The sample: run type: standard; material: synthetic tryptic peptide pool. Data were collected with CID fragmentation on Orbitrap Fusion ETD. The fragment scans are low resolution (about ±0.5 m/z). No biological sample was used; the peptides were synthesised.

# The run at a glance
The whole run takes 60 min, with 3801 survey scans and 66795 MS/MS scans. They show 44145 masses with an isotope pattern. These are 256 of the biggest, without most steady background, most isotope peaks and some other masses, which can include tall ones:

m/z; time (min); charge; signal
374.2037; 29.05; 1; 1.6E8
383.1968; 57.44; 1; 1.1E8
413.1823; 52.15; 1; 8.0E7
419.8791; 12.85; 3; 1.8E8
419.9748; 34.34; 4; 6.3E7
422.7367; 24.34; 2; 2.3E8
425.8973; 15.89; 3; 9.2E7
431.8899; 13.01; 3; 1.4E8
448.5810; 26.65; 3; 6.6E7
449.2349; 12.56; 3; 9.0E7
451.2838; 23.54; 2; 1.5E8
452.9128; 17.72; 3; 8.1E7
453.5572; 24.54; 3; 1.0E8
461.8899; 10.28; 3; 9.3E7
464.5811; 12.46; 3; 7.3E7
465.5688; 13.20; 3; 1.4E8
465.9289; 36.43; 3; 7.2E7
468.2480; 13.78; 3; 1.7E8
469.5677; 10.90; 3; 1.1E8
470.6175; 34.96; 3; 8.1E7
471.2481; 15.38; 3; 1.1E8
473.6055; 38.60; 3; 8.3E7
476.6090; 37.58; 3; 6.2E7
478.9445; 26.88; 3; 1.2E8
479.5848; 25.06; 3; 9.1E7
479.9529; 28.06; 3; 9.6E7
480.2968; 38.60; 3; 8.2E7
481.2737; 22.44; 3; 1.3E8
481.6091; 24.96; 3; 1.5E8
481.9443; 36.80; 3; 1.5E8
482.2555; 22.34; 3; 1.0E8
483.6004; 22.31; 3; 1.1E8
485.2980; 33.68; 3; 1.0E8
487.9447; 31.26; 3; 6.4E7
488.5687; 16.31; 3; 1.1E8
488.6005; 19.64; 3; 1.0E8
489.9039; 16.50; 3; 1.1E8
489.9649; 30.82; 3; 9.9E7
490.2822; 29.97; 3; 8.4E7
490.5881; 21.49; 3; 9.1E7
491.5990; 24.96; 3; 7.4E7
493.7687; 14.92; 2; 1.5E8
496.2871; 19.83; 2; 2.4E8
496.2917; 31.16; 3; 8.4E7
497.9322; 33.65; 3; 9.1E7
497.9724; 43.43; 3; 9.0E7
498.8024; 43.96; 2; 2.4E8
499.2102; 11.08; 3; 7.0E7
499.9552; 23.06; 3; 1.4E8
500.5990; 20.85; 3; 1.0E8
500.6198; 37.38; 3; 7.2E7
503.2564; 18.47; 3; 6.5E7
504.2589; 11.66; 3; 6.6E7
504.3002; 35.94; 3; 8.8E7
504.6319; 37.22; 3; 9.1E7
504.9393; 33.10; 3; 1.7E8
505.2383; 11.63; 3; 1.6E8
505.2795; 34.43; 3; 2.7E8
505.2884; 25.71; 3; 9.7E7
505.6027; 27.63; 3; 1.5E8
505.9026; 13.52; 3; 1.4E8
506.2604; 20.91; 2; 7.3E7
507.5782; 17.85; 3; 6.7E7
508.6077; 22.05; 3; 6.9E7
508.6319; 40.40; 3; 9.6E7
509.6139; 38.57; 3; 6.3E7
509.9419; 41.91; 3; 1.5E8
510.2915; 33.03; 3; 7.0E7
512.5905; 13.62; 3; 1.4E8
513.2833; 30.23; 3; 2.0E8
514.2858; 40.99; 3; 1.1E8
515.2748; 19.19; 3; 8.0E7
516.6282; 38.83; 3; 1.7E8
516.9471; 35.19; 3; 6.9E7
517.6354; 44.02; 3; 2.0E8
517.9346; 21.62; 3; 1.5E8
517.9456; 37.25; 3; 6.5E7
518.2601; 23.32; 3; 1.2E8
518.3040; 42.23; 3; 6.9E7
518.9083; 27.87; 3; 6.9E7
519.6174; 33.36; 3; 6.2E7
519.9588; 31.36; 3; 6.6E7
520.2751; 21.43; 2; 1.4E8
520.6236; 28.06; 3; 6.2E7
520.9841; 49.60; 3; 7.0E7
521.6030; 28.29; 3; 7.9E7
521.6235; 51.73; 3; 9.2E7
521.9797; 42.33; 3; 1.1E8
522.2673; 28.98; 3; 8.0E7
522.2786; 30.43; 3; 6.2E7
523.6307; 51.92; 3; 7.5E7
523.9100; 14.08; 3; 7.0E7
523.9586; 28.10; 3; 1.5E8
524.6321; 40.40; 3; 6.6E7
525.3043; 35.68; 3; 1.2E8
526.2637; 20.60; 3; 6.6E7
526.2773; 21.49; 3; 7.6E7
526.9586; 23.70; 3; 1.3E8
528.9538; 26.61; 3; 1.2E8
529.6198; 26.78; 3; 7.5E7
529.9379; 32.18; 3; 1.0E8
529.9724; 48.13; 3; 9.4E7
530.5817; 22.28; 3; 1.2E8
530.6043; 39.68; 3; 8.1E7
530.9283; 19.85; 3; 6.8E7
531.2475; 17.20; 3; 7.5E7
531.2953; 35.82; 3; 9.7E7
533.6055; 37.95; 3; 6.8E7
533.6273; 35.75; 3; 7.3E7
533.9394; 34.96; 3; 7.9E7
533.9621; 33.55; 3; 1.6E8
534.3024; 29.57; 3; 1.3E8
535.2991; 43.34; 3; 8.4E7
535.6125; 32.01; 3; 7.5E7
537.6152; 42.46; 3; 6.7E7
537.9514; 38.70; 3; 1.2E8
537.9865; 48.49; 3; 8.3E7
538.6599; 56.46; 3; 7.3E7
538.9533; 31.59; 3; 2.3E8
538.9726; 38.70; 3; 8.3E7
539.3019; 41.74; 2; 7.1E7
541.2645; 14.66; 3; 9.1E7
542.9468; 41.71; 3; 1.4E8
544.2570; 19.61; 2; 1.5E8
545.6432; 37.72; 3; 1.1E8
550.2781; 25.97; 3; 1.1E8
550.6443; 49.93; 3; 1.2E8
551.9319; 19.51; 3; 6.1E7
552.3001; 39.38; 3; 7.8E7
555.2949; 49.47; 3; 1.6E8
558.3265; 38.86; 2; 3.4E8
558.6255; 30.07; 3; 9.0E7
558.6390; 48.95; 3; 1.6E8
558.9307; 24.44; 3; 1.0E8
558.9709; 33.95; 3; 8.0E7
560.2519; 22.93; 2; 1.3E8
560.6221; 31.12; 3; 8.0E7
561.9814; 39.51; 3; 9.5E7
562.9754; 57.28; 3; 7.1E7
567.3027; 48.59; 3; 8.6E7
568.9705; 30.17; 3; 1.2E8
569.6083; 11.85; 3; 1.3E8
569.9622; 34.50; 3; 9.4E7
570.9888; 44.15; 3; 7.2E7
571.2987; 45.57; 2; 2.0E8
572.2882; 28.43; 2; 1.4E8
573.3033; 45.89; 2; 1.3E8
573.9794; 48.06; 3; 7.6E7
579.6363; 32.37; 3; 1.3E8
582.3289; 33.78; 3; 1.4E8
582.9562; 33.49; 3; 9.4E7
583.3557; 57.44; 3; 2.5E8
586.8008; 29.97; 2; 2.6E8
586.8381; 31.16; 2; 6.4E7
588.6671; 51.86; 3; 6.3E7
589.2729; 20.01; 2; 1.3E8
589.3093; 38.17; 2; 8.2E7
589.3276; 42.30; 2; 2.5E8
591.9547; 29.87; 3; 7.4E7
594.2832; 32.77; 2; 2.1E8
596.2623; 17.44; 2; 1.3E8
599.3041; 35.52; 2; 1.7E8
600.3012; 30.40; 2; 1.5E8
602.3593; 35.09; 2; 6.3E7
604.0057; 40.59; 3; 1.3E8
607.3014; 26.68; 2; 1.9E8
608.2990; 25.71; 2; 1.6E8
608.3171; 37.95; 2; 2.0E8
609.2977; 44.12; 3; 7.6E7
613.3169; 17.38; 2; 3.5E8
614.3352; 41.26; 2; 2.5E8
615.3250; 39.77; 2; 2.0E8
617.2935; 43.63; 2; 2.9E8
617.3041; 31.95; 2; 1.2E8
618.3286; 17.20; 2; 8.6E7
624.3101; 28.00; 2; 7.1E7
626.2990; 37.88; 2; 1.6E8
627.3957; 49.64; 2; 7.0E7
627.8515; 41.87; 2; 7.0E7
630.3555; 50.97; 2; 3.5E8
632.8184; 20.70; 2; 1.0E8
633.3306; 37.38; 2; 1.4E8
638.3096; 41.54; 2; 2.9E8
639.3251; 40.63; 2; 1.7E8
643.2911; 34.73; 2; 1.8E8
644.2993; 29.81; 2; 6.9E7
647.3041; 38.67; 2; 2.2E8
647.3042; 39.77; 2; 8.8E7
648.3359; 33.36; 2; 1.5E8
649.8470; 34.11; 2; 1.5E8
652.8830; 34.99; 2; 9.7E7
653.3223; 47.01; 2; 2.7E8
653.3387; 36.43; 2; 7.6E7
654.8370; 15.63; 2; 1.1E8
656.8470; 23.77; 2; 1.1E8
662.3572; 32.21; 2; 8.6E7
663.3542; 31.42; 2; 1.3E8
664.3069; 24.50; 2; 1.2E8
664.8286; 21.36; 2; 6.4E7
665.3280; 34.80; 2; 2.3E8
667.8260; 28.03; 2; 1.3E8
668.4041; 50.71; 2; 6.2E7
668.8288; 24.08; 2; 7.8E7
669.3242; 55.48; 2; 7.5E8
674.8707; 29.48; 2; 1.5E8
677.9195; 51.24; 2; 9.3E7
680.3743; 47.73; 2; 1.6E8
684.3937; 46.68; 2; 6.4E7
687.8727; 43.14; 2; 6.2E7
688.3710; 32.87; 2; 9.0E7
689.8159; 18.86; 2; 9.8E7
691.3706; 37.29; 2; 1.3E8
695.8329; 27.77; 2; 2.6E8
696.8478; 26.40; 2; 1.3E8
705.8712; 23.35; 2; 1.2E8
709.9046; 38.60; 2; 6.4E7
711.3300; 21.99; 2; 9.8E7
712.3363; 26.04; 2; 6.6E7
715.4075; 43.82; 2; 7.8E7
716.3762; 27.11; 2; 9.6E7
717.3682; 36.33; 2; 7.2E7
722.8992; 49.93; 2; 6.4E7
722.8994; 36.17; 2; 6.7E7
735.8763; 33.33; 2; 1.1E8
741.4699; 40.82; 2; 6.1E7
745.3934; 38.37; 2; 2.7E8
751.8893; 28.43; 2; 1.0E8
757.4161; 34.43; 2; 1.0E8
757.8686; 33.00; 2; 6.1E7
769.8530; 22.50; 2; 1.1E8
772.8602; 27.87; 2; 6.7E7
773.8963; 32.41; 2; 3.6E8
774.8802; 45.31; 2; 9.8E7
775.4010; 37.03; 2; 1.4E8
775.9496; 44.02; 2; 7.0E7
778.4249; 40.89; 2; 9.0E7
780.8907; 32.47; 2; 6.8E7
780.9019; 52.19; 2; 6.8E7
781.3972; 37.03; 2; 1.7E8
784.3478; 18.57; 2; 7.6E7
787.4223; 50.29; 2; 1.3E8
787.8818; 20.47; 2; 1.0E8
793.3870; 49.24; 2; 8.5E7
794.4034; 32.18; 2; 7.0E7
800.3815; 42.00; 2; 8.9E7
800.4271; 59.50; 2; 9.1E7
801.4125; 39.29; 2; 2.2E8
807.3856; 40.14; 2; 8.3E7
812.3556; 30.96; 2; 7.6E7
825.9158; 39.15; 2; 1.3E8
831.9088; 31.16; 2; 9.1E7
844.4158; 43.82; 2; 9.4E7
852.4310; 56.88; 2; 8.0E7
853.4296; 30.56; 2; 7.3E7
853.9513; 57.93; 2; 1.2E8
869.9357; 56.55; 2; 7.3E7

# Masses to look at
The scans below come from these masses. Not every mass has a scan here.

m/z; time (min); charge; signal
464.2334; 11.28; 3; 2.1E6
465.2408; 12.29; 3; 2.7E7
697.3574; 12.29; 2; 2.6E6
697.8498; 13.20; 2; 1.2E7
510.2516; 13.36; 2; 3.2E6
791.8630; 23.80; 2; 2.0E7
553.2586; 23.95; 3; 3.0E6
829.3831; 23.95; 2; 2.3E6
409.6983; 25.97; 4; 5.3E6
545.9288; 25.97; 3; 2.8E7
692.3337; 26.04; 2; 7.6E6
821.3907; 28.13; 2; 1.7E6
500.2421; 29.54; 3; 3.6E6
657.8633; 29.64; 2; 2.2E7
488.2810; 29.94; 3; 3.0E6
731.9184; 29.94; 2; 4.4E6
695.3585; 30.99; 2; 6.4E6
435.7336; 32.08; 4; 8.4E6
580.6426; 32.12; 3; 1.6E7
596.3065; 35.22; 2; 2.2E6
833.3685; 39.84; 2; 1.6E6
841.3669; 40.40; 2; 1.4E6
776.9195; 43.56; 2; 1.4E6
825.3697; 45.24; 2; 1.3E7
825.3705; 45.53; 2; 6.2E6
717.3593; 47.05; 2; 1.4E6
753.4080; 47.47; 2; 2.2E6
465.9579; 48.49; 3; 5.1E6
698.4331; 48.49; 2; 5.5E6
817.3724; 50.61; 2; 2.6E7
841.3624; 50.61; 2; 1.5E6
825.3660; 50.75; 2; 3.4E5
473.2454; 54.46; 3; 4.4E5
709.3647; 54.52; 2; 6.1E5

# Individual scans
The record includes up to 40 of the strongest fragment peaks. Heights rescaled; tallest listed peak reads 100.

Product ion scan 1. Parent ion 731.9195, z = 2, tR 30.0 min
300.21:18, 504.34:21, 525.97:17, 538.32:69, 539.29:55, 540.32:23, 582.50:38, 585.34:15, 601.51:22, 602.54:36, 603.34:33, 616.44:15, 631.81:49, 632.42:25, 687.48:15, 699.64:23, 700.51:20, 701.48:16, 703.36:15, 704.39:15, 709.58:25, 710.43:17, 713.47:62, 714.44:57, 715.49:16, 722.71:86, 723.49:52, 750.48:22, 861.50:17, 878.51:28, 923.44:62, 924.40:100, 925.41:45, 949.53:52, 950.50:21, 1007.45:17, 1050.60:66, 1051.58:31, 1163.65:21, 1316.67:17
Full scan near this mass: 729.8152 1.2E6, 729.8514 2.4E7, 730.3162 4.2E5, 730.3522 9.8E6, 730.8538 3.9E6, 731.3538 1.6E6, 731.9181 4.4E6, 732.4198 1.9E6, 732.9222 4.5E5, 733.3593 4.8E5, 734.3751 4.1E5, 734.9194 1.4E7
Labelled peaks:
504.34: y4
750.48: y6 +FV
878.51: y7 +Q
949.53: y8 +A
1050.60: y9 +T
525.97: y9(2+)
1163.65: y10 +L
582.50: y10(2+)
631.81: y11(2+) +V
300.21: b3 +AEV
585.34: b6 +LTA
713.47: b7 +Q
1316.67: b12
861.50: y7-NH3
687.48: y12-H2O(2+)
722.71: p-H2O(2+)
950.50: y8 iso1
1051.58: y9 iso1
Best hit: AEVLTAQFVQKTK
Estimated confidence: near certain, 99%

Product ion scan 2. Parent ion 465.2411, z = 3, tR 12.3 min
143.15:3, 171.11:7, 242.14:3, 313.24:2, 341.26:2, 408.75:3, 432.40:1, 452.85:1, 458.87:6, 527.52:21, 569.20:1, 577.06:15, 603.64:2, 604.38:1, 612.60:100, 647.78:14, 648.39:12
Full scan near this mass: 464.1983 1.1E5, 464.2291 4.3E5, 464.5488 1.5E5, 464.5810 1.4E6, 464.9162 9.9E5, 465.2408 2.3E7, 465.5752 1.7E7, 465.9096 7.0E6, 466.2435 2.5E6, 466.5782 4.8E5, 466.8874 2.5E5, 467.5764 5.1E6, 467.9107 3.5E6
Labelled peaks:
527.52: y10(2+)
577.06: y11(2+) +V
612.60: y12(2+) +A
408.75: y12(3+)
647.78: y13(2+) +A
171.11: b2 +VA
242.14: b3 +A
341.26: b4 +V
143.15: a2
313.24: a4
Best hit: VAAVNGKGQGDYSK
Estimated confidence: very likely, 90%

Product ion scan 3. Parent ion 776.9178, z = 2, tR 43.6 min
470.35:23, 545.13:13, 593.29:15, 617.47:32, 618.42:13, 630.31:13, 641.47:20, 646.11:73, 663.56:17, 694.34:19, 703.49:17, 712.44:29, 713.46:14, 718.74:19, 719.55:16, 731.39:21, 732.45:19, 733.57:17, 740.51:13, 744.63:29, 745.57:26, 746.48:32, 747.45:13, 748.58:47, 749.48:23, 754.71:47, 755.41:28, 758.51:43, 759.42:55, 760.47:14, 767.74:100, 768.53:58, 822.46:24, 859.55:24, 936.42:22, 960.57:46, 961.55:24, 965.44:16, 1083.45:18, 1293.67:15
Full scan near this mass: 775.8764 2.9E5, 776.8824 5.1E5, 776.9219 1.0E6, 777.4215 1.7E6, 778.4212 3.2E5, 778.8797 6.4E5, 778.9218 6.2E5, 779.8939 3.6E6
Labelled peaks:
470.35: y4
617.47: y5 +F
746.48: y6 +E
859.55: y7 +I
960.57: y8 +T
545.13: y9(2+) +K
593.29: b5
694.34: b6 +T
936.42: b8 +IE
1083.45: b9 +F
1293.67: b11 +PI
767.74: p-H2O(2+)
618.42: y5 iso1
747.45: y6 iso1
961.55: y8 iso1
Best hit: DSFDKTIEFPILK
Estimated confidence: near certain, 99%

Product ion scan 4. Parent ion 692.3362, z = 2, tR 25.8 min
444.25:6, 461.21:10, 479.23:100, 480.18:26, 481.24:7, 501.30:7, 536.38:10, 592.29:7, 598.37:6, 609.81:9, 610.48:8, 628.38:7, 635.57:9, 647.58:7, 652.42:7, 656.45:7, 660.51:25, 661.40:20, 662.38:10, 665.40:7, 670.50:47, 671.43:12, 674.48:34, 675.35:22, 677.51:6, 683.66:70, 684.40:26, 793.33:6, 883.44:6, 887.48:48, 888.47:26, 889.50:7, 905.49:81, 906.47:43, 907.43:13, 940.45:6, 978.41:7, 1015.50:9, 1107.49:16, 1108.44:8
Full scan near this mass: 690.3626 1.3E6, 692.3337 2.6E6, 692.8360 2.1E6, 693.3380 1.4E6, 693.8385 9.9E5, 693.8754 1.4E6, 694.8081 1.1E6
Labelled peaks:
479.23: y4
592.29: y5 +L
883.44: y8 +PPP
940.45: y9 +G
444.25: b4
501.30: b5 +G
598.37: b6 +P
905.49: b9 +PPL
609.81: b12(2+) +PTD
461.21: y4-H2O
677.51: b7-H2O
887.48: b9-H2O
683.66: p-H2O(2+)
480.18: y4 iso1
906.47: b9 iso1
Best hit: EGTRGPPPLPTDM[+15.9949]
Estimated confidence: near certain, 99%

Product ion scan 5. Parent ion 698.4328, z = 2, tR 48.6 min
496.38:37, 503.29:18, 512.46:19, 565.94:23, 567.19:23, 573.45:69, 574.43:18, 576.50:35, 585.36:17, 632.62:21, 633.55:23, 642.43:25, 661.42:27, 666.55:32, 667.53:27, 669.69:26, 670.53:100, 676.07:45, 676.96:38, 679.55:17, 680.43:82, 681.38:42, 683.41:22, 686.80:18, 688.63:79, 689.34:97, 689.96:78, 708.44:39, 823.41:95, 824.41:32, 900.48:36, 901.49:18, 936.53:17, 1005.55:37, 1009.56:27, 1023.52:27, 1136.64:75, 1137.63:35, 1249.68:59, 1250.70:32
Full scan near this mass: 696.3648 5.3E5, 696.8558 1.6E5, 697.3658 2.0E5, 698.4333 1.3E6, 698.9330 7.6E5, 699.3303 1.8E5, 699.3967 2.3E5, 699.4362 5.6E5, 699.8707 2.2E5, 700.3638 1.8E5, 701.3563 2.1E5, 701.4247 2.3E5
Labelled peaks:
573.45: y5
900.48: y8 +PDD
496.38: b4
708.44: b6 +PD
823.41: b7 +D
936.53: b8 +L
1023.52: b9 +S
512.46: b9(2+)
1136.64: b10 +L
1249.68: b11 +L
1005.55: b9-H2O
689.34: p-H2O(2+)
574.43: y5 iso1
824.41: b7 iso1
901.49: y8 iso1
1137.63: b10 iso1
1250.70: b11 iso1
Best hit: LRLIPDDLSLLK
Estimated confidence: near certain, 99%

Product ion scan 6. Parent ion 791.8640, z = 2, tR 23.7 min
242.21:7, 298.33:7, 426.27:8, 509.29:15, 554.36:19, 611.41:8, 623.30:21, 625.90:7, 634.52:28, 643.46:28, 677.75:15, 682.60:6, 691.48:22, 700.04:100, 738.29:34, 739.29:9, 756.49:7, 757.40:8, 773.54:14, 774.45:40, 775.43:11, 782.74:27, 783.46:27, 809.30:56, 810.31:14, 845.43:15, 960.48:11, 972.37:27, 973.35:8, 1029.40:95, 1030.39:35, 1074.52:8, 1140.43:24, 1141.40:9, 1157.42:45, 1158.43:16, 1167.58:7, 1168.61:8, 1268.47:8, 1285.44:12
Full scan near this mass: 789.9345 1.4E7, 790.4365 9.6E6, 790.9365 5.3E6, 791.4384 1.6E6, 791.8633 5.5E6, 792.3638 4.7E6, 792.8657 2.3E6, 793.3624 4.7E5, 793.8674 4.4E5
Labelled peaks:
509.29: y4
623.30: y5 +N
738.29: y6 +D
809.30: y7 +A
972.37: y8 +Y
1029.40: y9 +G
1157.42: y10 +Q
1285.44: y11 +Q
643.46: y11(2+)
700.04: y12(2+) +L
298.33: b3 +AIL
426.27: b4 +Q
554.36: b5 +Q
611.41: b6 +G
774.45: b7 +Y
845.43: b8 +A
960.48: b9 +D
1074.52: b10 +N
1140.43: y10-NH3
1268.47: y11-NH3
757.40: b7-NH3
782.74: p-H2O(2+)
739.29: y6 iso1
775.43: b7 iso1
810.31: y7 iso1
973.35: y8 iso1
1030.39: y9 iso1
1141.40: y10-NH3 iso1
1158.43: y10 iso1
Best hit: AILQQGYADNSC[+57.0215]DK
Estimated confidence: near certain, 99%

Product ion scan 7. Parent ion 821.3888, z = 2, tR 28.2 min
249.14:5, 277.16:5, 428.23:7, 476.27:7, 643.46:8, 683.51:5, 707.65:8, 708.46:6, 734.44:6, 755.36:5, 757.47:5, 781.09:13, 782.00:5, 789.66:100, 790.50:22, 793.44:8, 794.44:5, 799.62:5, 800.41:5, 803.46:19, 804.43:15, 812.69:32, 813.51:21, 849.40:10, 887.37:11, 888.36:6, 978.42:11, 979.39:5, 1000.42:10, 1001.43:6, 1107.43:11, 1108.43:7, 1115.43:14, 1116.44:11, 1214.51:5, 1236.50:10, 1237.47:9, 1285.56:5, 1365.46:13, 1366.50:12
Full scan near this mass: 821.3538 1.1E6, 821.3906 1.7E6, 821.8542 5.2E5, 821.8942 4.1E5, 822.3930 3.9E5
Labelled peaks:
800.41: y6
887.37: y7 +S
1000.42: y8 +I
1115.43: y9 +D
1214.51: y10 +V
1285.56: y11 +A
643.46: y11(2+)
707.65: y12(2+) +E
428.23: b4
755.36: b7 +VDI
812.69: p-H2O(2+)
888.36: y7 iso1
1001.43: y8 iso1
1116.44: y9 iso1
Best hit: NLEAVDISSKC[+57.0215]M[+15.9949]MK
Estimated confidence: toss-up, 50%
Other candidates: NLEAVDISSKC[+57.0215]MM[+15.9949]K - toss-up, 50%
Localization is not certain.

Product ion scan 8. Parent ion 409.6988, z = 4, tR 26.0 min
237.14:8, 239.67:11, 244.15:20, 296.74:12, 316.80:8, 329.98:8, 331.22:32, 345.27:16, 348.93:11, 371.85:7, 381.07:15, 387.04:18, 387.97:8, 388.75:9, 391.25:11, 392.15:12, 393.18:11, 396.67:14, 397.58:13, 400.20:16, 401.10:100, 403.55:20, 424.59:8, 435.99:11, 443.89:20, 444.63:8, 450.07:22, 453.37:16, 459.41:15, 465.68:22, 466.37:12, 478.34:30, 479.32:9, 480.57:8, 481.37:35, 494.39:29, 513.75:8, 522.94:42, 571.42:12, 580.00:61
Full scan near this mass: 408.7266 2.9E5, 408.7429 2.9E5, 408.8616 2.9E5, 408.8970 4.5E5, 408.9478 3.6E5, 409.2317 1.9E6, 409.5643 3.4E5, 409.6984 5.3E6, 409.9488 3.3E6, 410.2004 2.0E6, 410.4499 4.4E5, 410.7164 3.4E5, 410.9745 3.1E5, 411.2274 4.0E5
Labelled peaks:
244.15: y2 +PK
331.22: y3 +S
478.34: y4 +F
401.10: b6(2+)
465.68: b7(2+) +E
494.39: b8(2+) +G
522.94: b9(2+) +G
580.00: b10(2+) +N
513.75: b9-H2O(2+)
479.32: y4 iso1
Best hit: HC[+57.0215]RLFSEGGNFSPK
Estimated confidence: near certain, 99%

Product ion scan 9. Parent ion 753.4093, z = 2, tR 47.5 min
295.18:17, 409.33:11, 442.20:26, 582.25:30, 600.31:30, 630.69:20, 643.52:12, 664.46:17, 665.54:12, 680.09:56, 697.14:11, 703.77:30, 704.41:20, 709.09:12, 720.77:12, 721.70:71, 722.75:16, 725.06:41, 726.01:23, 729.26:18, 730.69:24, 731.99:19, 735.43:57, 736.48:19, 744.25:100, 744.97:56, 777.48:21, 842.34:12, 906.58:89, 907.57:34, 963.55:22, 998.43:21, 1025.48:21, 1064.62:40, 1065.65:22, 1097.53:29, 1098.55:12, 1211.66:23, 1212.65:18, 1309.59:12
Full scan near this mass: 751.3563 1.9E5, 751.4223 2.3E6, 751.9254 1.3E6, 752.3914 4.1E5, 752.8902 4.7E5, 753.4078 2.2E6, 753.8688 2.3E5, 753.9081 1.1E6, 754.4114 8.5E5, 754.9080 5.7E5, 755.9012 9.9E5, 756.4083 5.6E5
Labelled peaks:
295.18: y2 +M[+15.9949]E
442.20: y3 +F
600.31: y5 +GT
729.26: y6 +E
842.34: y7 +L
998.43: y8 +R
1097.53: y9 +V
1309.59: y11 +LV
703.77: y12(2+) +P
409.33: b4
664.46: b6 +VR
777.48: b7 +L
906.58: b8 +E
963.55: b9 +G
1064.62: b10 +T
1211.66: b11 +F
680.09: b12(2+) +M[+15.9949]
582.25: y5-H2O
744.25: p-H2O(2+)
907.57: b8 iso1
1065.65: b10 iso1
1098.55: y9 iso1
1212.65: b11 iso1
Best hit: VPLVVRLEGTFM[+15.9949]E
Estimated confidence: near certain, 99%

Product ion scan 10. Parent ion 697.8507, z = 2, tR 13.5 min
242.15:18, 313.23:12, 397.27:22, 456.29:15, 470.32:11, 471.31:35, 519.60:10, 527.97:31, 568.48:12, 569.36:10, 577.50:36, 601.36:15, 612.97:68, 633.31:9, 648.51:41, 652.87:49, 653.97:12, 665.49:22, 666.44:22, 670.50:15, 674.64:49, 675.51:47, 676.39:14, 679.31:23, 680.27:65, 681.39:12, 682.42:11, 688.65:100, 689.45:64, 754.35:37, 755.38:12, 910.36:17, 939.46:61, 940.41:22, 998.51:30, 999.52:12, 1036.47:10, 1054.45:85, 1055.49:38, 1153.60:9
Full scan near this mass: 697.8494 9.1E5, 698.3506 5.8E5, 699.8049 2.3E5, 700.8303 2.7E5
Compared with scan 2, this peptide measures about 0.99 Da heavier. Shared peaks include that scan's b3, y10(2+), y11(2+) and y12(2+).
Labelled peaks:
397.27: y3 +YSK
754.35: y7
939.46: y9 +GK
470.32: y9(2+)
1054.45: y10 +N[+0.9840]
527.97: y10(2+)
1153.60: y11 +V
577.50: y11(2+)
612.97: y12(2+) +A
648.51: y13(2+) +A
242.15: b3 +VAA
456.29: b5 +VN[+0.9840]
998.51: b11
679.31: y6-H2O
1036.47: y10-H2O
568.48: y11-H2O(2+)
313.23: a4
688.65: p-H2O(2+)
755.38: y7 iso1
940.41: y9 iso1
999.52: b11 iso1
1055.49: y10 iso1
Best hit: VAAVN[+0.9840]GKGQGDYSK
Estimated confidence: near certain, 99%

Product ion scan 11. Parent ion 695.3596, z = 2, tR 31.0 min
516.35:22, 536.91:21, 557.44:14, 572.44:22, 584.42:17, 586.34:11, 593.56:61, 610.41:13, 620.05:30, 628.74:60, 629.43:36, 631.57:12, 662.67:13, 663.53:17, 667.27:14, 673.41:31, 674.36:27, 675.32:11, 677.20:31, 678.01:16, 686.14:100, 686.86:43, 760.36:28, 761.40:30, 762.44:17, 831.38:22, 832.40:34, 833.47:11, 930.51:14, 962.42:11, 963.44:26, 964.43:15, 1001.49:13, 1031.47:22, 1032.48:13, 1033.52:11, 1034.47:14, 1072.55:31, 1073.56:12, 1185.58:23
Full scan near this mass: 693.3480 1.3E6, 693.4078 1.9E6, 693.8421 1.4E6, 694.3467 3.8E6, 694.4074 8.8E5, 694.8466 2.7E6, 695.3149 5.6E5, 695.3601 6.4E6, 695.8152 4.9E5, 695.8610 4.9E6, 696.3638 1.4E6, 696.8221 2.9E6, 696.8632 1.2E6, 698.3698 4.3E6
Labelled peaks:
586.34: b5
930.51: b8 +KES
1001.49: b9 +A
1072.55: b10 +A
1185.58: b11 +L
593.56: b11(2+)
628.74: b12(2+) +A
686.14: p-H2O(2+)
1073.56: b10 iso1
Best hit: IETLEKESAALAD
Estimated confidence: very likely, 95%

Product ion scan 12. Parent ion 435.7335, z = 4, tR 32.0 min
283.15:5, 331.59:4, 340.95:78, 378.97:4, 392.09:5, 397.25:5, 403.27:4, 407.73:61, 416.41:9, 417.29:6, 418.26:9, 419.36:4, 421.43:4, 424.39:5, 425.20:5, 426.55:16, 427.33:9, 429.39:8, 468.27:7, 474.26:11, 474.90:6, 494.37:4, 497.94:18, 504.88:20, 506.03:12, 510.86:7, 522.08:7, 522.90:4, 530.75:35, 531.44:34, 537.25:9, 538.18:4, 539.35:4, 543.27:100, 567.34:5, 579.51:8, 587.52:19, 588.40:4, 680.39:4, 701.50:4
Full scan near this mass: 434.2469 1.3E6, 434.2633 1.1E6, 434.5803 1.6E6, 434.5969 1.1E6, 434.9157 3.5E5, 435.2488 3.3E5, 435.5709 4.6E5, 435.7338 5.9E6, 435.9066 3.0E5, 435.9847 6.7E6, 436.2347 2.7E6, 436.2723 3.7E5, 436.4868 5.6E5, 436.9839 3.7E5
Labelled peaks:
397.25: y3 +HIK
680.39: y5 +PW
340.95: y5(2+)
587.52: y9(2+)
701.50: y11(2+) +EV
543.27: y13(3+) +PQ
468.27: b4
567.34: b5 +V
530.75: b9(2+)
Best hit: LPQEVYSKDPWHIK
Estimated confidence: near certain, 99%

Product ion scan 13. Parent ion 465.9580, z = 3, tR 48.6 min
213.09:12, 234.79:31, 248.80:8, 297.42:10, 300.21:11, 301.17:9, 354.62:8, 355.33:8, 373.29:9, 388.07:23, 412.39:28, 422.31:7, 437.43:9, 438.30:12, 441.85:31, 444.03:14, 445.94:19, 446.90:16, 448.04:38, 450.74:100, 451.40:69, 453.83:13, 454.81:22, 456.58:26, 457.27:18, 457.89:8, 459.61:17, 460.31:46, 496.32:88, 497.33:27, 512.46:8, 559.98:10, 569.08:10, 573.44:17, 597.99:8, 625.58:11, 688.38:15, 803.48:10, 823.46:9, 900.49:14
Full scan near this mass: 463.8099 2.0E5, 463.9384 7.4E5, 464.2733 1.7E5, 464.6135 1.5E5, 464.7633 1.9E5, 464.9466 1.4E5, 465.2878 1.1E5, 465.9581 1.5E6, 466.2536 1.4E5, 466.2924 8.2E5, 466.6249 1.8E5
The same neutral mass as scan 5, in a different charge state and at about the same time. Recurring here: that scan's b4, b7, b9(2+), y5 and y8.
Labelled peaks:
373.29: y3 +LLK
460.31: y4 +S
573.44: y5 +L
688.38: y6 +D
803.48: y7 +D
900.49: y8 +P
450.74: y8(2+)
496.32: b4
248.80: b4(2+)
297.42: b5(2+) +P
354.62: b6(2+) +D
823.46: b7 +D
412.39: b7(2+)
512.46: b9(2+) +LS
569.08: b10(2+) +L
625.58: b11(2+) +L
441.85: y8-H2O(2+)
422.31: y11-H2O(3+)
559.98: b10-H2O(2+)
497.33: b4 iso1
Best hit: LRLIPDDLSLLK
Estimated confidence: near certain, 99%

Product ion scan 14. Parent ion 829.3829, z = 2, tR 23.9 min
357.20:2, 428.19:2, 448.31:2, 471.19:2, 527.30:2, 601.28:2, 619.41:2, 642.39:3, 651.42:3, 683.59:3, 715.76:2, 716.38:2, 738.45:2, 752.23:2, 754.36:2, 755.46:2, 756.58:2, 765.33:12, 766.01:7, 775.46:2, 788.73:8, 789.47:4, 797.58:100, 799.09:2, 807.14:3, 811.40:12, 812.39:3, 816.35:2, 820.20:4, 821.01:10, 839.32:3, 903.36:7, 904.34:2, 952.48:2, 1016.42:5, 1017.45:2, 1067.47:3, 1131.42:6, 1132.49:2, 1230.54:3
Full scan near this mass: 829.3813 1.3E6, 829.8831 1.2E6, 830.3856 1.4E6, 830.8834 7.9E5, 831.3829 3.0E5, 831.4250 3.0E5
Labelled peaks:
601.28: y4
816.35: y6 +SK
903.36: y7 +S
1016.42: y8 +I
1131.42: y9 +D
1230.54: y10 +V
651.42: y11(2+) +A
357.20: b3 +NLE
428.19: b4 +A
527.30: b5 +V
642.39: b6 +D
755.46: b7 +I
738.45: b7-NH3
904.34: y7 iso1
1017.45: y8 iso1
1132.49: y9 iso1
Best hit: NLEAVDISSKC[+57.0215]M[+15.9949]M[+15.9949]K
Estimated confidence: near certain, 99%

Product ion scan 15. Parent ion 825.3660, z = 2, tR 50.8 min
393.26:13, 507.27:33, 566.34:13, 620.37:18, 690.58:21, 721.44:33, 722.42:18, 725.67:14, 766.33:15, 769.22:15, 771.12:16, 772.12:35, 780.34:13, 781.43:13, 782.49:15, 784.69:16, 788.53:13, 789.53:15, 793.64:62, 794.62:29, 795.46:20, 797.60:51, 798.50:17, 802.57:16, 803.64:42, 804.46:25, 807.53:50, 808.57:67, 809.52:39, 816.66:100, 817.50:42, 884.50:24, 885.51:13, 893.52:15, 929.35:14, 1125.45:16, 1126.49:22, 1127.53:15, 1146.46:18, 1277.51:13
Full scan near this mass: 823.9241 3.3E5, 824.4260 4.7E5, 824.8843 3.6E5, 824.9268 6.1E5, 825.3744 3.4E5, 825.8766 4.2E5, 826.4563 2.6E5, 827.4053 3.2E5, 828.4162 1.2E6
Labelled peaks:
393.26: y3 +FAR
507.27: y4 +N
620.37: y5 +L
721.44: y6 +T
884.50: y7 +Y
1146.46: y9 +DM[+15.9949]
1277.51: y10 +M
766.33: b7
929.35: b8 +Y
1125.45: b10-H2O
816.66: p-H2O(2+)
722.42: y6 iso1
885.51: y7 iso1
Best hit: GDSLMDM[+15.9949]YTLNFAR
Estimated confidence: very likely, 95%

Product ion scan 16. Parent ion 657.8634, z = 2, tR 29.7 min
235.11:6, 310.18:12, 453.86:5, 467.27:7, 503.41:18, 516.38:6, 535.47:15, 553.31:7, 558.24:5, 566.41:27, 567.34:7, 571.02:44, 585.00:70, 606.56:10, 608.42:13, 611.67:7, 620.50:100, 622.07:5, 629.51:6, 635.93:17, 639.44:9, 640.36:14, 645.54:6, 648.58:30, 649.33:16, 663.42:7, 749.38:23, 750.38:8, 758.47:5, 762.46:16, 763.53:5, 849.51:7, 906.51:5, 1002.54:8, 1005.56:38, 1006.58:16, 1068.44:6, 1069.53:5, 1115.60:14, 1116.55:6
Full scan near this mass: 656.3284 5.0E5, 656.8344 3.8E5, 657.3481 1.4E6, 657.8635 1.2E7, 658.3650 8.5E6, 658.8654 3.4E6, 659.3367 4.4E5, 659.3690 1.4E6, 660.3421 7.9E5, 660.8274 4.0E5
Labelled peaks:
310.18: y3 +YAG
553.31: y6 +SGV
749.38: y8 +PV
608.42: y12(2+)
467.27: b4
566.41: b5 +V
663.42: b6 +P
762.46: b7 +V
849.51: b8 +S
906.51: b9 +G
453.86: b9(2+)
1005.56: b10 +V
585.00: b11(2+) +Y
620.50: b12(2+) +A
645.54: b6-H2O
648.58: p-H2O(2+)
567.34: b5 iso1
750.38: y8 iso1
763.53: b7 iso1
1006.58: b10 iso1
Best hit: VPNRVPVSGVYAG
Estimated confidence: near certain, 99%

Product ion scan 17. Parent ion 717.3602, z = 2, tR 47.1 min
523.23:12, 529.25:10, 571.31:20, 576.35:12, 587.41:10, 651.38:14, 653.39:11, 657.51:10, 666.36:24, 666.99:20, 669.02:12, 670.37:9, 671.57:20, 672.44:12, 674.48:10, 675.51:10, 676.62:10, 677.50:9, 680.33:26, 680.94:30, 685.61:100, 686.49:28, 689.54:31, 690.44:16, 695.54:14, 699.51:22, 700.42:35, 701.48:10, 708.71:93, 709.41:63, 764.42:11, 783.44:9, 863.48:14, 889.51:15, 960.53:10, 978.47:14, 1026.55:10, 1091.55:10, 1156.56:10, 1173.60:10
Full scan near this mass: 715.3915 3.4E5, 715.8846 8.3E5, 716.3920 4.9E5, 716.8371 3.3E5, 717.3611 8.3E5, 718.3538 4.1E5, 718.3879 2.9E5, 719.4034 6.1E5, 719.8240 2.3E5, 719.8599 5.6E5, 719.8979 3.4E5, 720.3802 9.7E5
Labelled peaks:
523.23: y4
651.38: y5 +K
764.42: y6 +L
863.48: y7 +V
978.47: y8 +D
1091.55: y9 +L
669.02: y11(2+) +NM
571.31: b5
670.37: b6 +V
783.44: b7 +L
1026.55: b9 +KD
1173.60: b10 +M[+15.9949]
960.53: y8-H2O
653.39: b6-NH3
1156.56: b10-NH3
708.71: p-H2O(2+)
Best hit: PNMLDVLKDM[+15.9949]NK
Estimated confidence: near certain, 99%

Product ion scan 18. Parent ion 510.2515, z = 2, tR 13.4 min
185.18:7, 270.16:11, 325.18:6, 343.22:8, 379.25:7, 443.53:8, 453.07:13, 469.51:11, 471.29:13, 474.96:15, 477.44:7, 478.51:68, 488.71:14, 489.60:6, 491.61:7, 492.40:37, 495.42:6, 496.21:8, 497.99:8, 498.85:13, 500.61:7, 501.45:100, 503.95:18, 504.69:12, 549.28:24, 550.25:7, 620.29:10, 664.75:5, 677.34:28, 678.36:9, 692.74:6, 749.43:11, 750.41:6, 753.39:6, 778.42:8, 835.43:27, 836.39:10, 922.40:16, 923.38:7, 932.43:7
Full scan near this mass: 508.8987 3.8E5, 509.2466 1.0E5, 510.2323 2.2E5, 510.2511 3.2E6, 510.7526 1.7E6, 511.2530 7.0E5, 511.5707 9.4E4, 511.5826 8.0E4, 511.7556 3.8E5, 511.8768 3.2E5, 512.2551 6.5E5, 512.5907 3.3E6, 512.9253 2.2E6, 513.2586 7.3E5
Labelled peaks:
379.25: y3 +M[+15.9949]GR
492.40: y4 +I
549.28: y5 +G
620.29: y6 +A
677.34: y7 +G
778.42: y8 +T
835.43: y9 +G
922.40: y10 +S
185.18: b2 +PS
343.22: b4 +GT
471.29: b6 +GA
325.18: b4-H2O
501.45: p-H2O(2+)
550.25: y5 iso1
678.36: y7 iso1
836.39: y9 iso1
923.38: y10 iso1
Best hit: PSGTGAGIM[+15.9949]GR
Estimated confidence: near certain, 99%

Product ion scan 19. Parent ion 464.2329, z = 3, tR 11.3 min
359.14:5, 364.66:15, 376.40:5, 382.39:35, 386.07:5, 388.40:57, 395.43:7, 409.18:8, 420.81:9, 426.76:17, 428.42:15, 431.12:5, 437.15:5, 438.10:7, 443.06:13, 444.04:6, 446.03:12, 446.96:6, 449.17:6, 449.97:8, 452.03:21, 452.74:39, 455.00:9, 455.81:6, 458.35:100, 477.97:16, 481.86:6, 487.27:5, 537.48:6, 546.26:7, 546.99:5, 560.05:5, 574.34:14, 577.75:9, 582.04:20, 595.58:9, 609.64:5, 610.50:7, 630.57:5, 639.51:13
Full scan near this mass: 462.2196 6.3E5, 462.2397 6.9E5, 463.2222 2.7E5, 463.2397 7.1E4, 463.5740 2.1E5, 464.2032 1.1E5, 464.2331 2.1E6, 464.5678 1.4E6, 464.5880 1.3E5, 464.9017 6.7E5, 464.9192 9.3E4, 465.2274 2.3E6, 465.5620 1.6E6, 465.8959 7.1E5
Labelled peaks:
359.14: y3 +SPR
487.27: y4 +Q
574.34: y5 +S
477.97: y9(2+)
582.04: y11(2+) +AH
388.40: y11(3+)
639.51: y12(2+) +D
437.15: b4
452.74: b9(2+)
409.18: b8(2+) or a4
458.35: p-H2O(3+)
Best hit: LDAHTAAHSQSPR
Estimated confidence: near certain, 99%

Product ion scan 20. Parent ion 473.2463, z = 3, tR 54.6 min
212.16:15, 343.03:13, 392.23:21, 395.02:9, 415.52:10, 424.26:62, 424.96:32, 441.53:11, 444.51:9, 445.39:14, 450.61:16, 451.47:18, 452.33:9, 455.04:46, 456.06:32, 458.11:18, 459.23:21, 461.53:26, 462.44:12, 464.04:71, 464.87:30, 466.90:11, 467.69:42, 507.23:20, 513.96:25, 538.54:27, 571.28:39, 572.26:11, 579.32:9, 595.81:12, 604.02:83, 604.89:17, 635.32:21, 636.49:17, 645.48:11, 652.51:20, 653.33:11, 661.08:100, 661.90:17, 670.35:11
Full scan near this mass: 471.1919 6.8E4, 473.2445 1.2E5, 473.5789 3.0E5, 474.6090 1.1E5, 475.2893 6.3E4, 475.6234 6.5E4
Compared with scan 17, the neutral mass is about 15.99 Da lighter. Recurring here: that scan's b5 and b6. Shifted by that mass, divided by the ion's charge: that scan's y4 to 507.23, y5 to 635.32, y11(2+) to 661.08.
Labelled peaks:
392.23: y3 +MNK
507.23: y4 +D
635.32: y5 +K
424.26: y7(2+) +VL
538.54: y9(2+) +LD
604.02: y10(2+) +M
661.08: y11(2+) +N
212.16: b2 +PN
571.28: b5 +MLD
670.35: b6 +V
513.96: b9(2+) +LKD
579.32: b10(2+) +M
572.26: b5 iso1
Best hit: PNMLDVLKDMNK
Estimated confidence: near certain, 99%

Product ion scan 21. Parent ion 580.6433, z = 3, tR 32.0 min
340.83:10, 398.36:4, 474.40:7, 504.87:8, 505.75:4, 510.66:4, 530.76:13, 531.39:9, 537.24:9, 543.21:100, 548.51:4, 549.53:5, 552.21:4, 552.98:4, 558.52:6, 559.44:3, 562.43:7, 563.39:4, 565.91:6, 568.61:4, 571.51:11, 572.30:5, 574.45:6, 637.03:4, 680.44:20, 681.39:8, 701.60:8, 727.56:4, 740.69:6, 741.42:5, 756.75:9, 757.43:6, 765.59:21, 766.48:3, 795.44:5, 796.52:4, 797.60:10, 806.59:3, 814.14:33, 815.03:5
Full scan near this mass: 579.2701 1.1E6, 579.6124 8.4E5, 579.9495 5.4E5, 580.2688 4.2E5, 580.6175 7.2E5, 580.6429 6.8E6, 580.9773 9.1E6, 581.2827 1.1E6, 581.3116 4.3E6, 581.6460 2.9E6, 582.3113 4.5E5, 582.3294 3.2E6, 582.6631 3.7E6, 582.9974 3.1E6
Same neutral mass as scan 12, at another charge and at about the same time. Recurring here: that scan's b9(2+), y5, y5(2+), y11(2+) and y13(3+).
Labelled peaks:
680.44: y5
340.83: y5(2+)
795.44: y6 +D
637.03: y10(2+)
701.60: y11(2+) +E
765.59: y12(2+) +Q
814.14: y13(2+) +P
543.21: y13(3+)
530.76: b9(2+)
797.60: b13(2+)
681.39: y5 iso1
Best hit: LPQEVYSKDPWHIK
Estimated confidence: near certain, 99%

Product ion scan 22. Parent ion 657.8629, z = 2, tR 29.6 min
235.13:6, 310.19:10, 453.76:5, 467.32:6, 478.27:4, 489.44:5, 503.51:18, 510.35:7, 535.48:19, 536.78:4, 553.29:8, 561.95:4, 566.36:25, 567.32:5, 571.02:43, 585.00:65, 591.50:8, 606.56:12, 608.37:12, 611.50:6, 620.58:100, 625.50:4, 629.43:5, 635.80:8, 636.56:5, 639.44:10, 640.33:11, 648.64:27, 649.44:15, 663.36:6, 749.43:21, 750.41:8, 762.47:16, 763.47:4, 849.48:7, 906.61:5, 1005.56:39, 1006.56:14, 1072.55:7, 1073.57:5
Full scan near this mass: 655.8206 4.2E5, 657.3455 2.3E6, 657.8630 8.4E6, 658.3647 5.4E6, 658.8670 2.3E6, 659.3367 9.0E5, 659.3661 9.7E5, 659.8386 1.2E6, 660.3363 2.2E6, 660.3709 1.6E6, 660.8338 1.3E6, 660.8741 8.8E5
Same precursor as scan 16 and at about the same time. The peaks in common include that scan's b9(2+), b10, b11(2+), b12(2+), y3, y6, y8 and y12(2+).
Labelled peaks:
310.19: y3 +YAG
553.29: y6 +SGV
749.43: y8 +PV
608.37: y12(2+)
467.32: b4
566.36: b5 +V
663.36: b6 +P
762.47: b7 +V
849.48: b8 +S
906.61: b9 +G
453.76: b9(2+)
1005.56: b10 +V
503.51: b10(2+)
585.00: b11(2+) +Y
620.58: b12(2+) +A
648.64: p-H2O(2+)
567.32: b5 iso1
750.41: y8 iso1
763.47: b7 iso1
1006.56: b10 iso1
Best hit: VPNRVPVSGVYAG
Estimated confidence: near certain, 99%

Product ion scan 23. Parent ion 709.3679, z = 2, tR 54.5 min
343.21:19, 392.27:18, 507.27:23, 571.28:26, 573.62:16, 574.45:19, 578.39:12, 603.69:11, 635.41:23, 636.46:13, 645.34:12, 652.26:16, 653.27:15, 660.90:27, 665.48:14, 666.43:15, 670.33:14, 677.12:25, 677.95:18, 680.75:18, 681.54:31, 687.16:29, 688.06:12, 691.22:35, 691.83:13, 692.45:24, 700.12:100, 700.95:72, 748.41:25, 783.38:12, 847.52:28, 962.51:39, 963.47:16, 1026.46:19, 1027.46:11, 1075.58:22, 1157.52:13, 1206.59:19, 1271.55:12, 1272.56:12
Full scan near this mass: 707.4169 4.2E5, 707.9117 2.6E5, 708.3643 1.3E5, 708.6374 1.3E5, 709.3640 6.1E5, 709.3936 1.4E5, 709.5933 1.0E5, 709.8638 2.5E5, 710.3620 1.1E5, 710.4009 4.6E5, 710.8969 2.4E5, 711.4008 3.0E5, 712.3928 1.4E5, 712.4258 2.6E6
The same neutral mass as scan 20, in a different charge state and at about the same time. The peaks in common include that scan's b5, b6, y3, y4, y5 and y11(2+).
Labelled peaks:
392.27: y3 +MNK
507.27: y4 +D
635.41: y5 +K
748.41: y6 +L
847.52: y7 +V
962.51: y8 +D
1075.58: y9 +L
1206.59: y10 +M
660.90: y11(2+) +N
343.21: b3 +PNM
571.28: b5 +LD
670.33: b6 +V
783.38: b7 +L
1026.46: b9 +KD
1157.52: b10 +M
1271.55: b11 +N
700.12: p-H2O(2+)
963.47: y8 iso1
1027.46: b9 iso1
Best hit: PNMLDVLKDMNK
Estimated confidence: very likely, 90%

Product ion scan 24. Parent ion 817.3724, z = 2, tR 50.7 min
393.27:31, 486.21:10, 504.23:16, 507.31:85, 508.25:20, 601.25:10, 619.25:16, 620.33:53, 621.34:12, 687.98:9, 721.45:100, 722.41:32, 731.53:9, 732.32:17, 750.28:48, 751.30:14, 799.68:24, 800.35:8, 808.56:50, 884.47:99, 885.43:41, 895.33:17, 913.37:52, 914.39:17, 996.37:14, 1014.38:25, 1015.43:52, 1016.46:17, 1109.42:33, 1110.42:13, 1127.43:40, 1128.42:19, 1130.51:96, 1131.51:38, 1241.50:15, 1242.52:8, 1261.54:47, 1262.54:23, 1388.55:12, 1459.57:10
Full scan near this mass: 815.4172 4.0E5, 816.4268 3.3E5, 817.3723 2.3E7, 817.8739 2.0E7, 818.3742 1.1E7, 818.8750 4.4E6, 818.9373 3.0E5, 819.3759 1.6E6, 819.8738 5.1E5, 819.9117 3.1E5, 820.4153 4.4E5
Relative to scan 15, this peptide measures about 15.99 Da lighter. The peaks in common include scan 15's y3, y4, y5, y6 and y7. Shifted by that mass: scan 15's b7 to 750.28, b8 to 913.37, y9 to 1130.51, y10 to 1261.54.
Labelled peaks:
393.27: y3 +FAR
507.31: y4 +N
620.33: y5 +L
721.45: y6 +T
884.47: y7 +Y
1015.43: y8 +M
1130.51: y9 +D
1261.54: y10 +M
687.98: y11(2+) +L
731.53: y12(2+) +S
504.23: b5
619.25: b6 +D
750.28: b7 +M
913.37: b8 +Y
1014.38: b9 +T
1127.43: b10 +L
1241.50: b11 +N
1388.55: b12 +F
1459.57: b13 +A
486.21: b5-H2O
601.25: b6-H2O
732.32: b7-H2O
895.33: b8-H2O
996.37: b9-H2O
1109.42: b10-H2O
808.56: p-H2O(2+)
508.25: y4 iso1
621.34: y5 iso1
722.41: y6 iso1
751.30: b7 iso1
885.43: y7 iso1
914.39: b8 iso1
1016.46: y8 iso1
1110.42: b10-H2O iso1
1128.42: b10 iso1
1131.51: y9 iso1
1242.52: b11 iso1
1262.54: y10 iso1
Best hit: GDSLMDMYTLNFAR
Estimated confidence: near certain, 99%

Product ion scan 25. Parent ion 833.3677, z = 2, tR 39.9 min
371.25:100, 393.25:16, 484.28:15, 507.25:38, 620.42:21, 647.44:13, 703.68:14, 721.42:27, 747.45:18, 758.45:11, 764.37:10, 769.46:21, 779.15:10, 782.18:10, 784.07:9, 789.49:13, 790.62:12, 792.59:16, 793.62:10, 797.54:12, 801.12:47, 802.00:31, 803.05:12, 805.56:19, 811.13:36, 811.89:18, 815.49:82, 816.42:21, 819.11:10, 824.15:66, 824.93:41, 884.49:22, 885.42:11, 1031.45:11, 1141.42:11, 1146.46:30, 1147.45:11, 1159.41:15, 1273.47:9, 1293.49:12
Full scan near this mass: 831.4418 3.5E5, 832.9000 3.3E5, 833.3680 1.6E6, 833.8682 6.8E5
Relative to scan 15, the neutral mass is about 16.00 Da heavier. Shared peaks include scan 15's y3, y4, y5, y6, y7 and y9. Moved by the same mass: scan 15's b7 to 782.18, y10 to 1293.49.
Labelled peaks:
393.25: y3 +FAR
507.25: y4 +N
620.42: y5 +L
721.42: y6 +T
884.49: y7 +Y
1031.45: y8 +M[+15.9949]
1146.46: y9 +D
1293.49: y10 +M[+15.9949]
647.44: y10(2+)
747.45: y12(2+) +SL
782.18: b7
1159.41: b10 +YTL
1273.47: b11 +N
764.37: b7-H2O
1141.42: b10-H2O
824.15: p-H2O(2+)
885.42: y7 iso1
1147.45: y9 iso1
Best hit: GDSLM[+15.9949]DM[+15.9949]YTLNFAR
Estimated confidence: near certain, 99%

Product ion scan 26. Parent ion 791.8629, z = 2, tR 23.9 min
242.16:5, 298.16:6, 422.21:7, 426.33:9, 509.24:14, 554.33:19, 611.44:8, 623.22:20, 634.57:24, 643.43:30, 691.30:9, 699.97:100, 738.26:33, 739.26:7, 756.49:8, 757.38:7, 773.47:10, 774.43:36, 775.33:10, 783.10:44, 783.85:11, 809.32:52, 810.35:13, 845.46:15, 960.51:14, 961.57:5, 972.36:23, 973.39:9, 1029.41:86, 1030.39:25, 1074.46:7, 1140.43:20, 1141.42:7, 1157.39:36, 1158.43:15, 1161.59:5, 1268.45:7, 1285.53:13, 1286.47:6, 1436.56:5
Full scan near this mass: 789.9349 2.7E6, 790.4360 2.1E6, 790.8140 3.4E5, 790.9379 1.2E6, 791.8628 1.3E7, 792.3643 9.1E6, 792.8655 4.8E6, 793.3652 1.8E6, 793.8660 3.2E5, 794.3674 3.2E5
Same precursor as scan 6 and at about the same time. Recurring here: that scan's y6, y7, y8, y9, y10, y11, y11(2+) and y12(2+).
Labelled peaks:
422.21: y3 +C[+57.0215]DK
509.24: y4 +S
623.22: y5 +N
738.26: y6 +D
809.32: y7 +A
972.36: y8 +Y
1029.41: y9 +G
1157.39: y10 +Q
1285.53: y11 +Q
643.43: y11(2+)
699.97: y12(2+) +L
298.16: b3 +AIL
426.33: b4 +Q
554.33: b5 +Q
611.44: b6 +G
774.43: b7 +Y
845.46: b8 +A
960.51: b9 +D
1074.46: b10 +N
1161.59: b11 +S
1436.56: b13 +C[+57.0215]D
1140.43: y10-NH3
1268.45: y11-NH3
783.10: p-H2O(2+)
739.26: y6 iso1
775.33: b7 iso1
810.35: y7 iso1
961.57: b9 iso1
973.39: y8 iso1
1030.39: y9 iso1
1141.42: y10-NH3 iso1
1158.43: y10 iso1
1286.47: y11 iso1
Best hit: AILQQGYADNSC[+57.0215]DK
Estimated confidence: near certain, 99%

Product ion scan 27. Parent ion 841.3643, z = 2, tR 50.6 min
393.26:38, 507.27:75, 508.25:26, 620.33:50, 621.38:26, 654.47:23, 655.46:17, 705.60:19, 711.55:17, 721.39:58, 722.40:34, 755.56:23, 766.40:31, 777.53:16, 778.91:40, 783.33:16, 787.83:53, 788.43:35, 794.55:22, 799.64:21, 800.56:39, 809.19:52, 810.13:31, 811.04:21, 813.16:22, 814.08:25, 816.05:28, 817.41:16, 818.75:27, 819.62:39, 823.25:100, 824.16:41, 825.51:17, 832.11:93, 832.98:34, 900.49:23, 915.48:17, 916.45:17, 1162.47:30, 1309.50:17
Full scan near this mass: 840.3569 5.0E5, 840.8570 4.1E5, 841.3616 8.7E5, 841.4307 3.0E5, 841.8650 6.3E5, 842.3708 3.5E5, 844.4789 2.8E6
Labelled peaks: -
Best hit: unknown

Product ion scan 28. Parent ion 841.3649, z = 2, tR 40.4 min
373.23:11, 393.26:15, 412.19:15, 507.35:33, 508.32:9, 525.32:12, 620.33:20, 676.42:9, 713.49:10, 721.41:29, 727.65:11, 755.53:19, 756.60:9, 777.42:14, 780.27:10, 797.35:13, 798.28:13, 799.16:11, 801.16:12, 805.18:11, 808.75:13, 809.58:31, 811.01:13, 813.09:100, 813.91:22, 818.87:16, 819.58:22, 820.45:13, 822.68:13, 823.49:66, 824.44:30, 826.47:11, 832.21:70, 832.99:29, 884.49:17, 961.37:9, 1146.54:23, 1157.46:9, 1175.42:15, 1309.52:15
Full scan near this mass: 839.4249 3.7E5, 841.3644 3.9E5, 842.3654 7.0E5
Compared with scan 25, this peptide measures about 15.99 Da heavier. Recurring here: scan 25's y3, y4, y5, y6, y7 and y9. Shifted by that mass, divided by the ion's charge: that scan's b7 to 798.28, b10 to 1175.42, y10 to 1309.52, y12(2+) to 755.53.
Labelled peaks:
393.26: y3 +FAR
507.35: y4 +N
620.33: y5 +L
721.41: y6 +T
884.49: y7 +Y
1146.54: y9 +DM[+15.9949]
1309.52: y10 +M[+31.9898]
755.53: y12(2+) +SL
813.09: y13(2+) +D
373.23: b4
798.28: b7 +M[+31.9898]DM[+15.9949]
961.37: b8 +Y
1175.42: b10 +TL
780.27: b7-H2O
1157.46: b10-H2O
832.21: p-H2O(2+)
508.32: y4 iso1
Best hit: GDSLM[+31.9898]DM[+15.9949]YTLNFAR
Estimated confidence: very likely, 90%

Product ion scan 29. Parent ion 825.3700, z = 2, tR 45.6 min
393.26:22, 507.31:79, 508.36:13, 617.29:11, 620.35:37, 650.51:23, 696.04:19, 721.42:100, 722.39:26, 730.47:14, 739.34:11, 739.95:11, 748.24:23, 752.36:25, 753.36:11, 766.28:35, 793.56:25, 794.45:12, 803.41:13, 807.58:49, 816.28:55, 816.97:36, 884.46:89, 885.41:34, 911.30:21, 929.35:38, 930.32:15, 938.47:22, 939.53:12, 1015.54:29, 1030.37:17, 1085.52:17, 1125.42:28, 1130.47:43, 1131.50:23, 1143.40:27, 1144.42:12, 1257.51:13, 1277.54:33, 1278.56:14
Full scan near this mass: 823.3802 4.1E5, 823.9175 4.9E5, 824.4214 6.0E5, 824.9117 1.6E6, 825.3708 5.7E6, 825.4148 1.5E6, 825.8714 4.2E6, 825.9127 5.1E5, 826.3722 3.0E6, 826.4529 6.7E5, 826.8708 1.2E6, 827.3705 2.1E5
The same precursor as scan 15, but 5 min earlier. A modification may sit on another residue here, which would move the fragments between the two sites. Shared peaks include scan 15's b7, b8, y3, y4, y5, y6, y7 and y10.
Labelled peaks:
393.26: y3 +FAR
507.31: y4 +N
620.35: y5 +L
721.42: y6 +T
884.46: y7 +Y
1015.54: y8 +M
1130.47: y9 +D
1277.54: y10 +M[+15.9949]
696.04: y11(2+) +L
739.34: y12(2+) +S
766.28: b7
929.35: b8 +Y
1030.37: b9 +T
1143.40: b10 +L
1257.51: b11 +N
730.47: y12-H2O(2+)
617.29: b6-H2O
748.24: b7-H2O
911.30: b8-H2O
1125.42: b10-H2O
816.28: p-H2O(2+)
508.36: y4 iso1
722.39: y6 iso1
885.41: y7 iso1
930.32: b8 iso1
1131.50: y9 iso1
1144.42: b10 iso1
1278.56: y10 iso1
Best hit: GDSLM[+15.9949]DMYTLNFAR
Estimated confidence: near certain, 99%

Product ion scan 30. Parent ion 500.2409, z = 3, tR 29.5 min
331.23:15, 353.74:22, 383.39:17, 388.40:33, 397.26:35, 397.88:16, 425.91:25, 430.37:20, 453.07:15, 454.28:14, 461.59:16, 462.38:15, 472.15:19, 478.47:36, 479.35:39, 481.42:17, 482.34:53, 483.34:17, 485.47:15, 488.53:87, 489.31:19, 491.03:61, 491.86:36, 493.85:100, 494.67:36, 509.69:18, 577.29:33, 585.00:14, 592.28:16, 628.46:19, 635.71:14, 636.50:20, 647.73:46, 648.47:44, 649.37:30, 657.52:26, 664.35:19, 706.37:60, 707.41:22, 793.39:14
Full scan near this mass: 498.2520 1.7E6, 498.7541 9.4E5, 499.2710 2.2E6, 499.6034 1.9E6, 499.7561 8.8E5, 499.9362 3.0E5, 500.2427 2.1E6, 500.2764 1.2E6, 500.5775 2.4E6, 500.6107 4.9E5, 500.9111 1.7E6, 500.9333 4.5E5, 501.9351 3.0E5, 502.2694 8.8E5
Compared with scan 8, the neutral mass is about 137.07 Da lighter. Shared peaks include scan 8's y3 and y4. Moved by the same mass, divided by the ion's charge: scan 8's b7(2+) to 397.26 (b6(2+) here), b8(2+) to 425.91 (b7(2+) here).
Labelled peaks:
331.23: y3 +SPK
478.47: y4 +F
706.37: y7 +GGN
353.74: y7(2+)
430.37: b3 +C[+57.0215]RL
577.29: b4 +F
664.35: b5 +S
793.39: b6 +E
397.26: b6(2+)
425.91: b7(2+) +G
585.00: b10(2+) +GNF
628.46: b11(2+) +S
592.28: y5 or y11(2+)
707.41: y7 iso1
Best hit: C[+57.0215]RLFSEGGNFSPK
Estimated confidence: near certain, 99%

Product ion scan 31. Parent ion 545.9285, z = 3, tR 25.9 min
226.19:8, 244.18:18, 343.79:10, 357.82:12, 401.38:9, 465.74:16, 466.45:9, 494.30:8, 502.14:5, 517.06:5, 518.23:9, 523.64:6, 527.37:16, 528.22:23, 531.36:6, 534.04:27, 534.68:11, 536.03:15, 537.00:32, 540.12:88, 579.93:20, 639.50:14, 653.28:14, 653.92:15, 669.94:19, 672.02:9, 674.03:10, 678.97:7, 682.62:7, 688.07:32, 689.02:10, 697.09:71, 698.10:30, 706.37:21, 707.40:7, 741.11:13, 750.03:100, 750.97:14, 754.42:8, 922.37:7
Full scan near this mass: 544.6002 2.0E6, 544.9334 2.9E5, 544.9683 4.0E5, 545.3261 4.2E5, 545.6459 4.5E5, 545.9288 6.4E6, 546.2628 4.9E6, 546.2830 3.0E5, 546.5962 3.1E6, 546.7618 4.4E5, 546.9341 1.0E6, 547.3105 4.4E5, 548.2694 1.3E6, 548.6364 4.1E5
Same neutral mass as scan 8, at another charge and at about the same time. Recurring here: scan 8's b6(2+), b7(2+), b8(2+), b10(2+) and y2.
Labelled peaks:
244.18: y2 +PK
706.37: y7
922.37: y9 +SE
669.94: y12(2+) +RLF
750.03: y13(2+) +C[+57.0215]
357.82: b5(2+)
401.38: b6(2+) +S
465.74: b7(2+) +E
494.30: b8(2+) +G
579.93: b10(2+) +GN
653.28: b11(2+) +F
697.09: b12(2+) +S
226.19: y2-H2O
688.07: b12-H2O(2+)
540.12: p-H2O(3+)
707.40: y7 iso1
Best hit: HC[+57.0215]RLFSEGGNFSPK
Estimated confidence: near certain, 99%

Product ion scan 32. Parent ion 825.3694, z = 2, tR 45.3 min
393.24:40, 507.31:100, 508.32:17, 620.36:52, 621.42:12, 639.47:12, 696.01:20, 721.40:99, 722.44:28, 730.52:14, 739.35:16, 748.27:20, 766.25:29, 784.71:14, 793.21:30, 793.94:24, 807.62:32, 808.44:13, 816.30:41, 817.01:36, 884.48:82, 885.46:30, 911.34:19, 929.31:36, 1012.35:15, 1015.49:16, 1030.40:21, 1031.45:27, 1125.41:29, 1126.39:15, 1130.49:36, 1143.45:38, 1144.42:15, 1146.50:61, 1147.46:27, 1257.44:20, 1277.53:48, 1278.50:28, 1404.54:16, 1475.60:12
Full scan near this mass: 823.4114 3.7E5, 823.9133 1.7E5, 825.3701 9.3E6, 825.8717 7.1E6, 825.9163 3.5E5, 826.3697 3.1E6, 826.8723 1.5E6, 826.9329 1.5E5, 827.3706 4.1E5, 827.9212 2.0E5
Same precursor as scan 29 and at about the same time. Recurring here: scan 29's y5, y6, y7, y8, y9, y10, y11(2+) and y12(2+).
Labelled peaks:
393.24: y3 +FAR
507.31: y4 +N
620.36: y5 +L
721.40: y6 +T
884.48: y7 +Y
1015.49: y8 +M
1130.49: y9 +D
1277.53: y10 +M[+15.9949]
639.47: y10(2+)
696.01: y11(2+) +L
739.35: y12(2+) +S
766.25: b7
929.31: b8 +Y
1030.40: b9 +T
1143.45: b10 +L
1257.44: b11 +N
1404.54: b12 +F
1475.60: b13 +A
730.52: y12-H2O(2+)
748.27: b7-H2O
911.34: b8-H2O
1012.35: b9-H2O
1125.41: b10-H2O
816.30: p-H2O(2+)
508.32: y4 iso1
621.42: y5 iso1
722.44: y6 iso1
885.46: y7 iso1
1126.39: b10-H2O iso1
1144.42: b10 iso1
1278.50: y10 iso1
Best hit: GDSLM[+15.9949]DMYTLNFAR
Estimated confidence: very likely, 85%
Other candidates: GDSLMDM[+15.9949]YTLNFAR - long shot, 10%
Localization is not certain.

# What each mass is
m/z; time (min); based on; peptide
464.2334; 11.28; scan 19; LDAHTAAHSQSPR
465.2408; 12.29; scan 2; VAAVNGKGQGDYSK
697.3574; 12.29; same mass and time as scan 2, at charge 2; VAAVNGKGQGDYSK
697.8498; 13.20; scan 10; VAAVN[+0.9840]GKGQGDYSK
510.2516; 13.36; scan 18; PSGTGAGIM[+15.9949]GR
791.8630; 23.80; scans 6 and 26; AILQQGYADNSC[+57.0215]DK
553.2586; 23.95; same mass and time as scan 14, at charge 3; NLEAVDISSKC[+57.0215]M[+15.9949]M[+15.9949]K
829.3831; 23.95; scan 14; NLEAVDISSKC[+57.0215]M[+15.9949]M[+15.9949]K
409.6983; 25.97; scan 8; HC[+57.0215]RLFSEGGNFSPK
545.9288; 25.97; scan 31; HC[+57.0215]RLFSEGGNFSPK
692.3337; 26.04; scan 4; EGTRGPPPLPTDM[+15.9949]
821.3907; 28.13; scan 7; NLEAVDISSKC[+57.0215]M[+15.9949]MK (site uncertain)
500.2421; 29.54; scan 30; C[+57.0215]RLFSEGGNFSPK
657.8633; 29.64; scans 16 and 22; VPNRVPVSGVYAG
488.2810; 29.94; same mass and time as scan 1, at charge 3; AEVLTAQFVQKTK
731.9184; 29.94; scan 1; AEVLTAQFVQKTK
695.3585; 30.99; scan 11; IETLEKESAALAD
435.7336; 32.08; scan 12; LPQEVYSKDPWHIK
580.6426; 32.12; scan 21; LPQEVYSKDPWHIK
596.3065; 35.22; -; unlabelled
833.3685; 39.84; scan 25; GDSLM[+15.9949]DM[+15.9949]YTLNFAR
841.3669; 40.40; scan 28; GDSLM[+31.9898]DM[+15.9949]YTLNFAR
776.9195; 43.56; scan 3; DSFDKTIEFPILK
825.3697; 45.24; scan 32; GDSLM[+15.9949]DMYTLNFAR (site uncertain)
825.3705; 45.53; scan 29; GDSLM[+15.9949]DMYTLNFAR
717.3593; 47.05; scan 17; PNMLDVLKDM[+15.9949]NK
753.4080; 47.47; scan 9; VPLVVRLEGTFM[+15.9949]E
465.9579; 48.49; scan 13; LRLIPDDLSLLK
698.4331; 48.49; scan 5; LRLIPDDLSLLK
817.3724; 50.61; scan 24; GDSLMDMYTLNFAR
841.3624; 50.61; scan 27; unlabelled
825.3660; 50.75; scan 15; GDSLMDM[+15.9949]YTLNFAR
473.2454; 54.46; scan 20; PNMLDVLKDMNK
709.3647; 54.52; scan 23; PNMLDVLKDMNK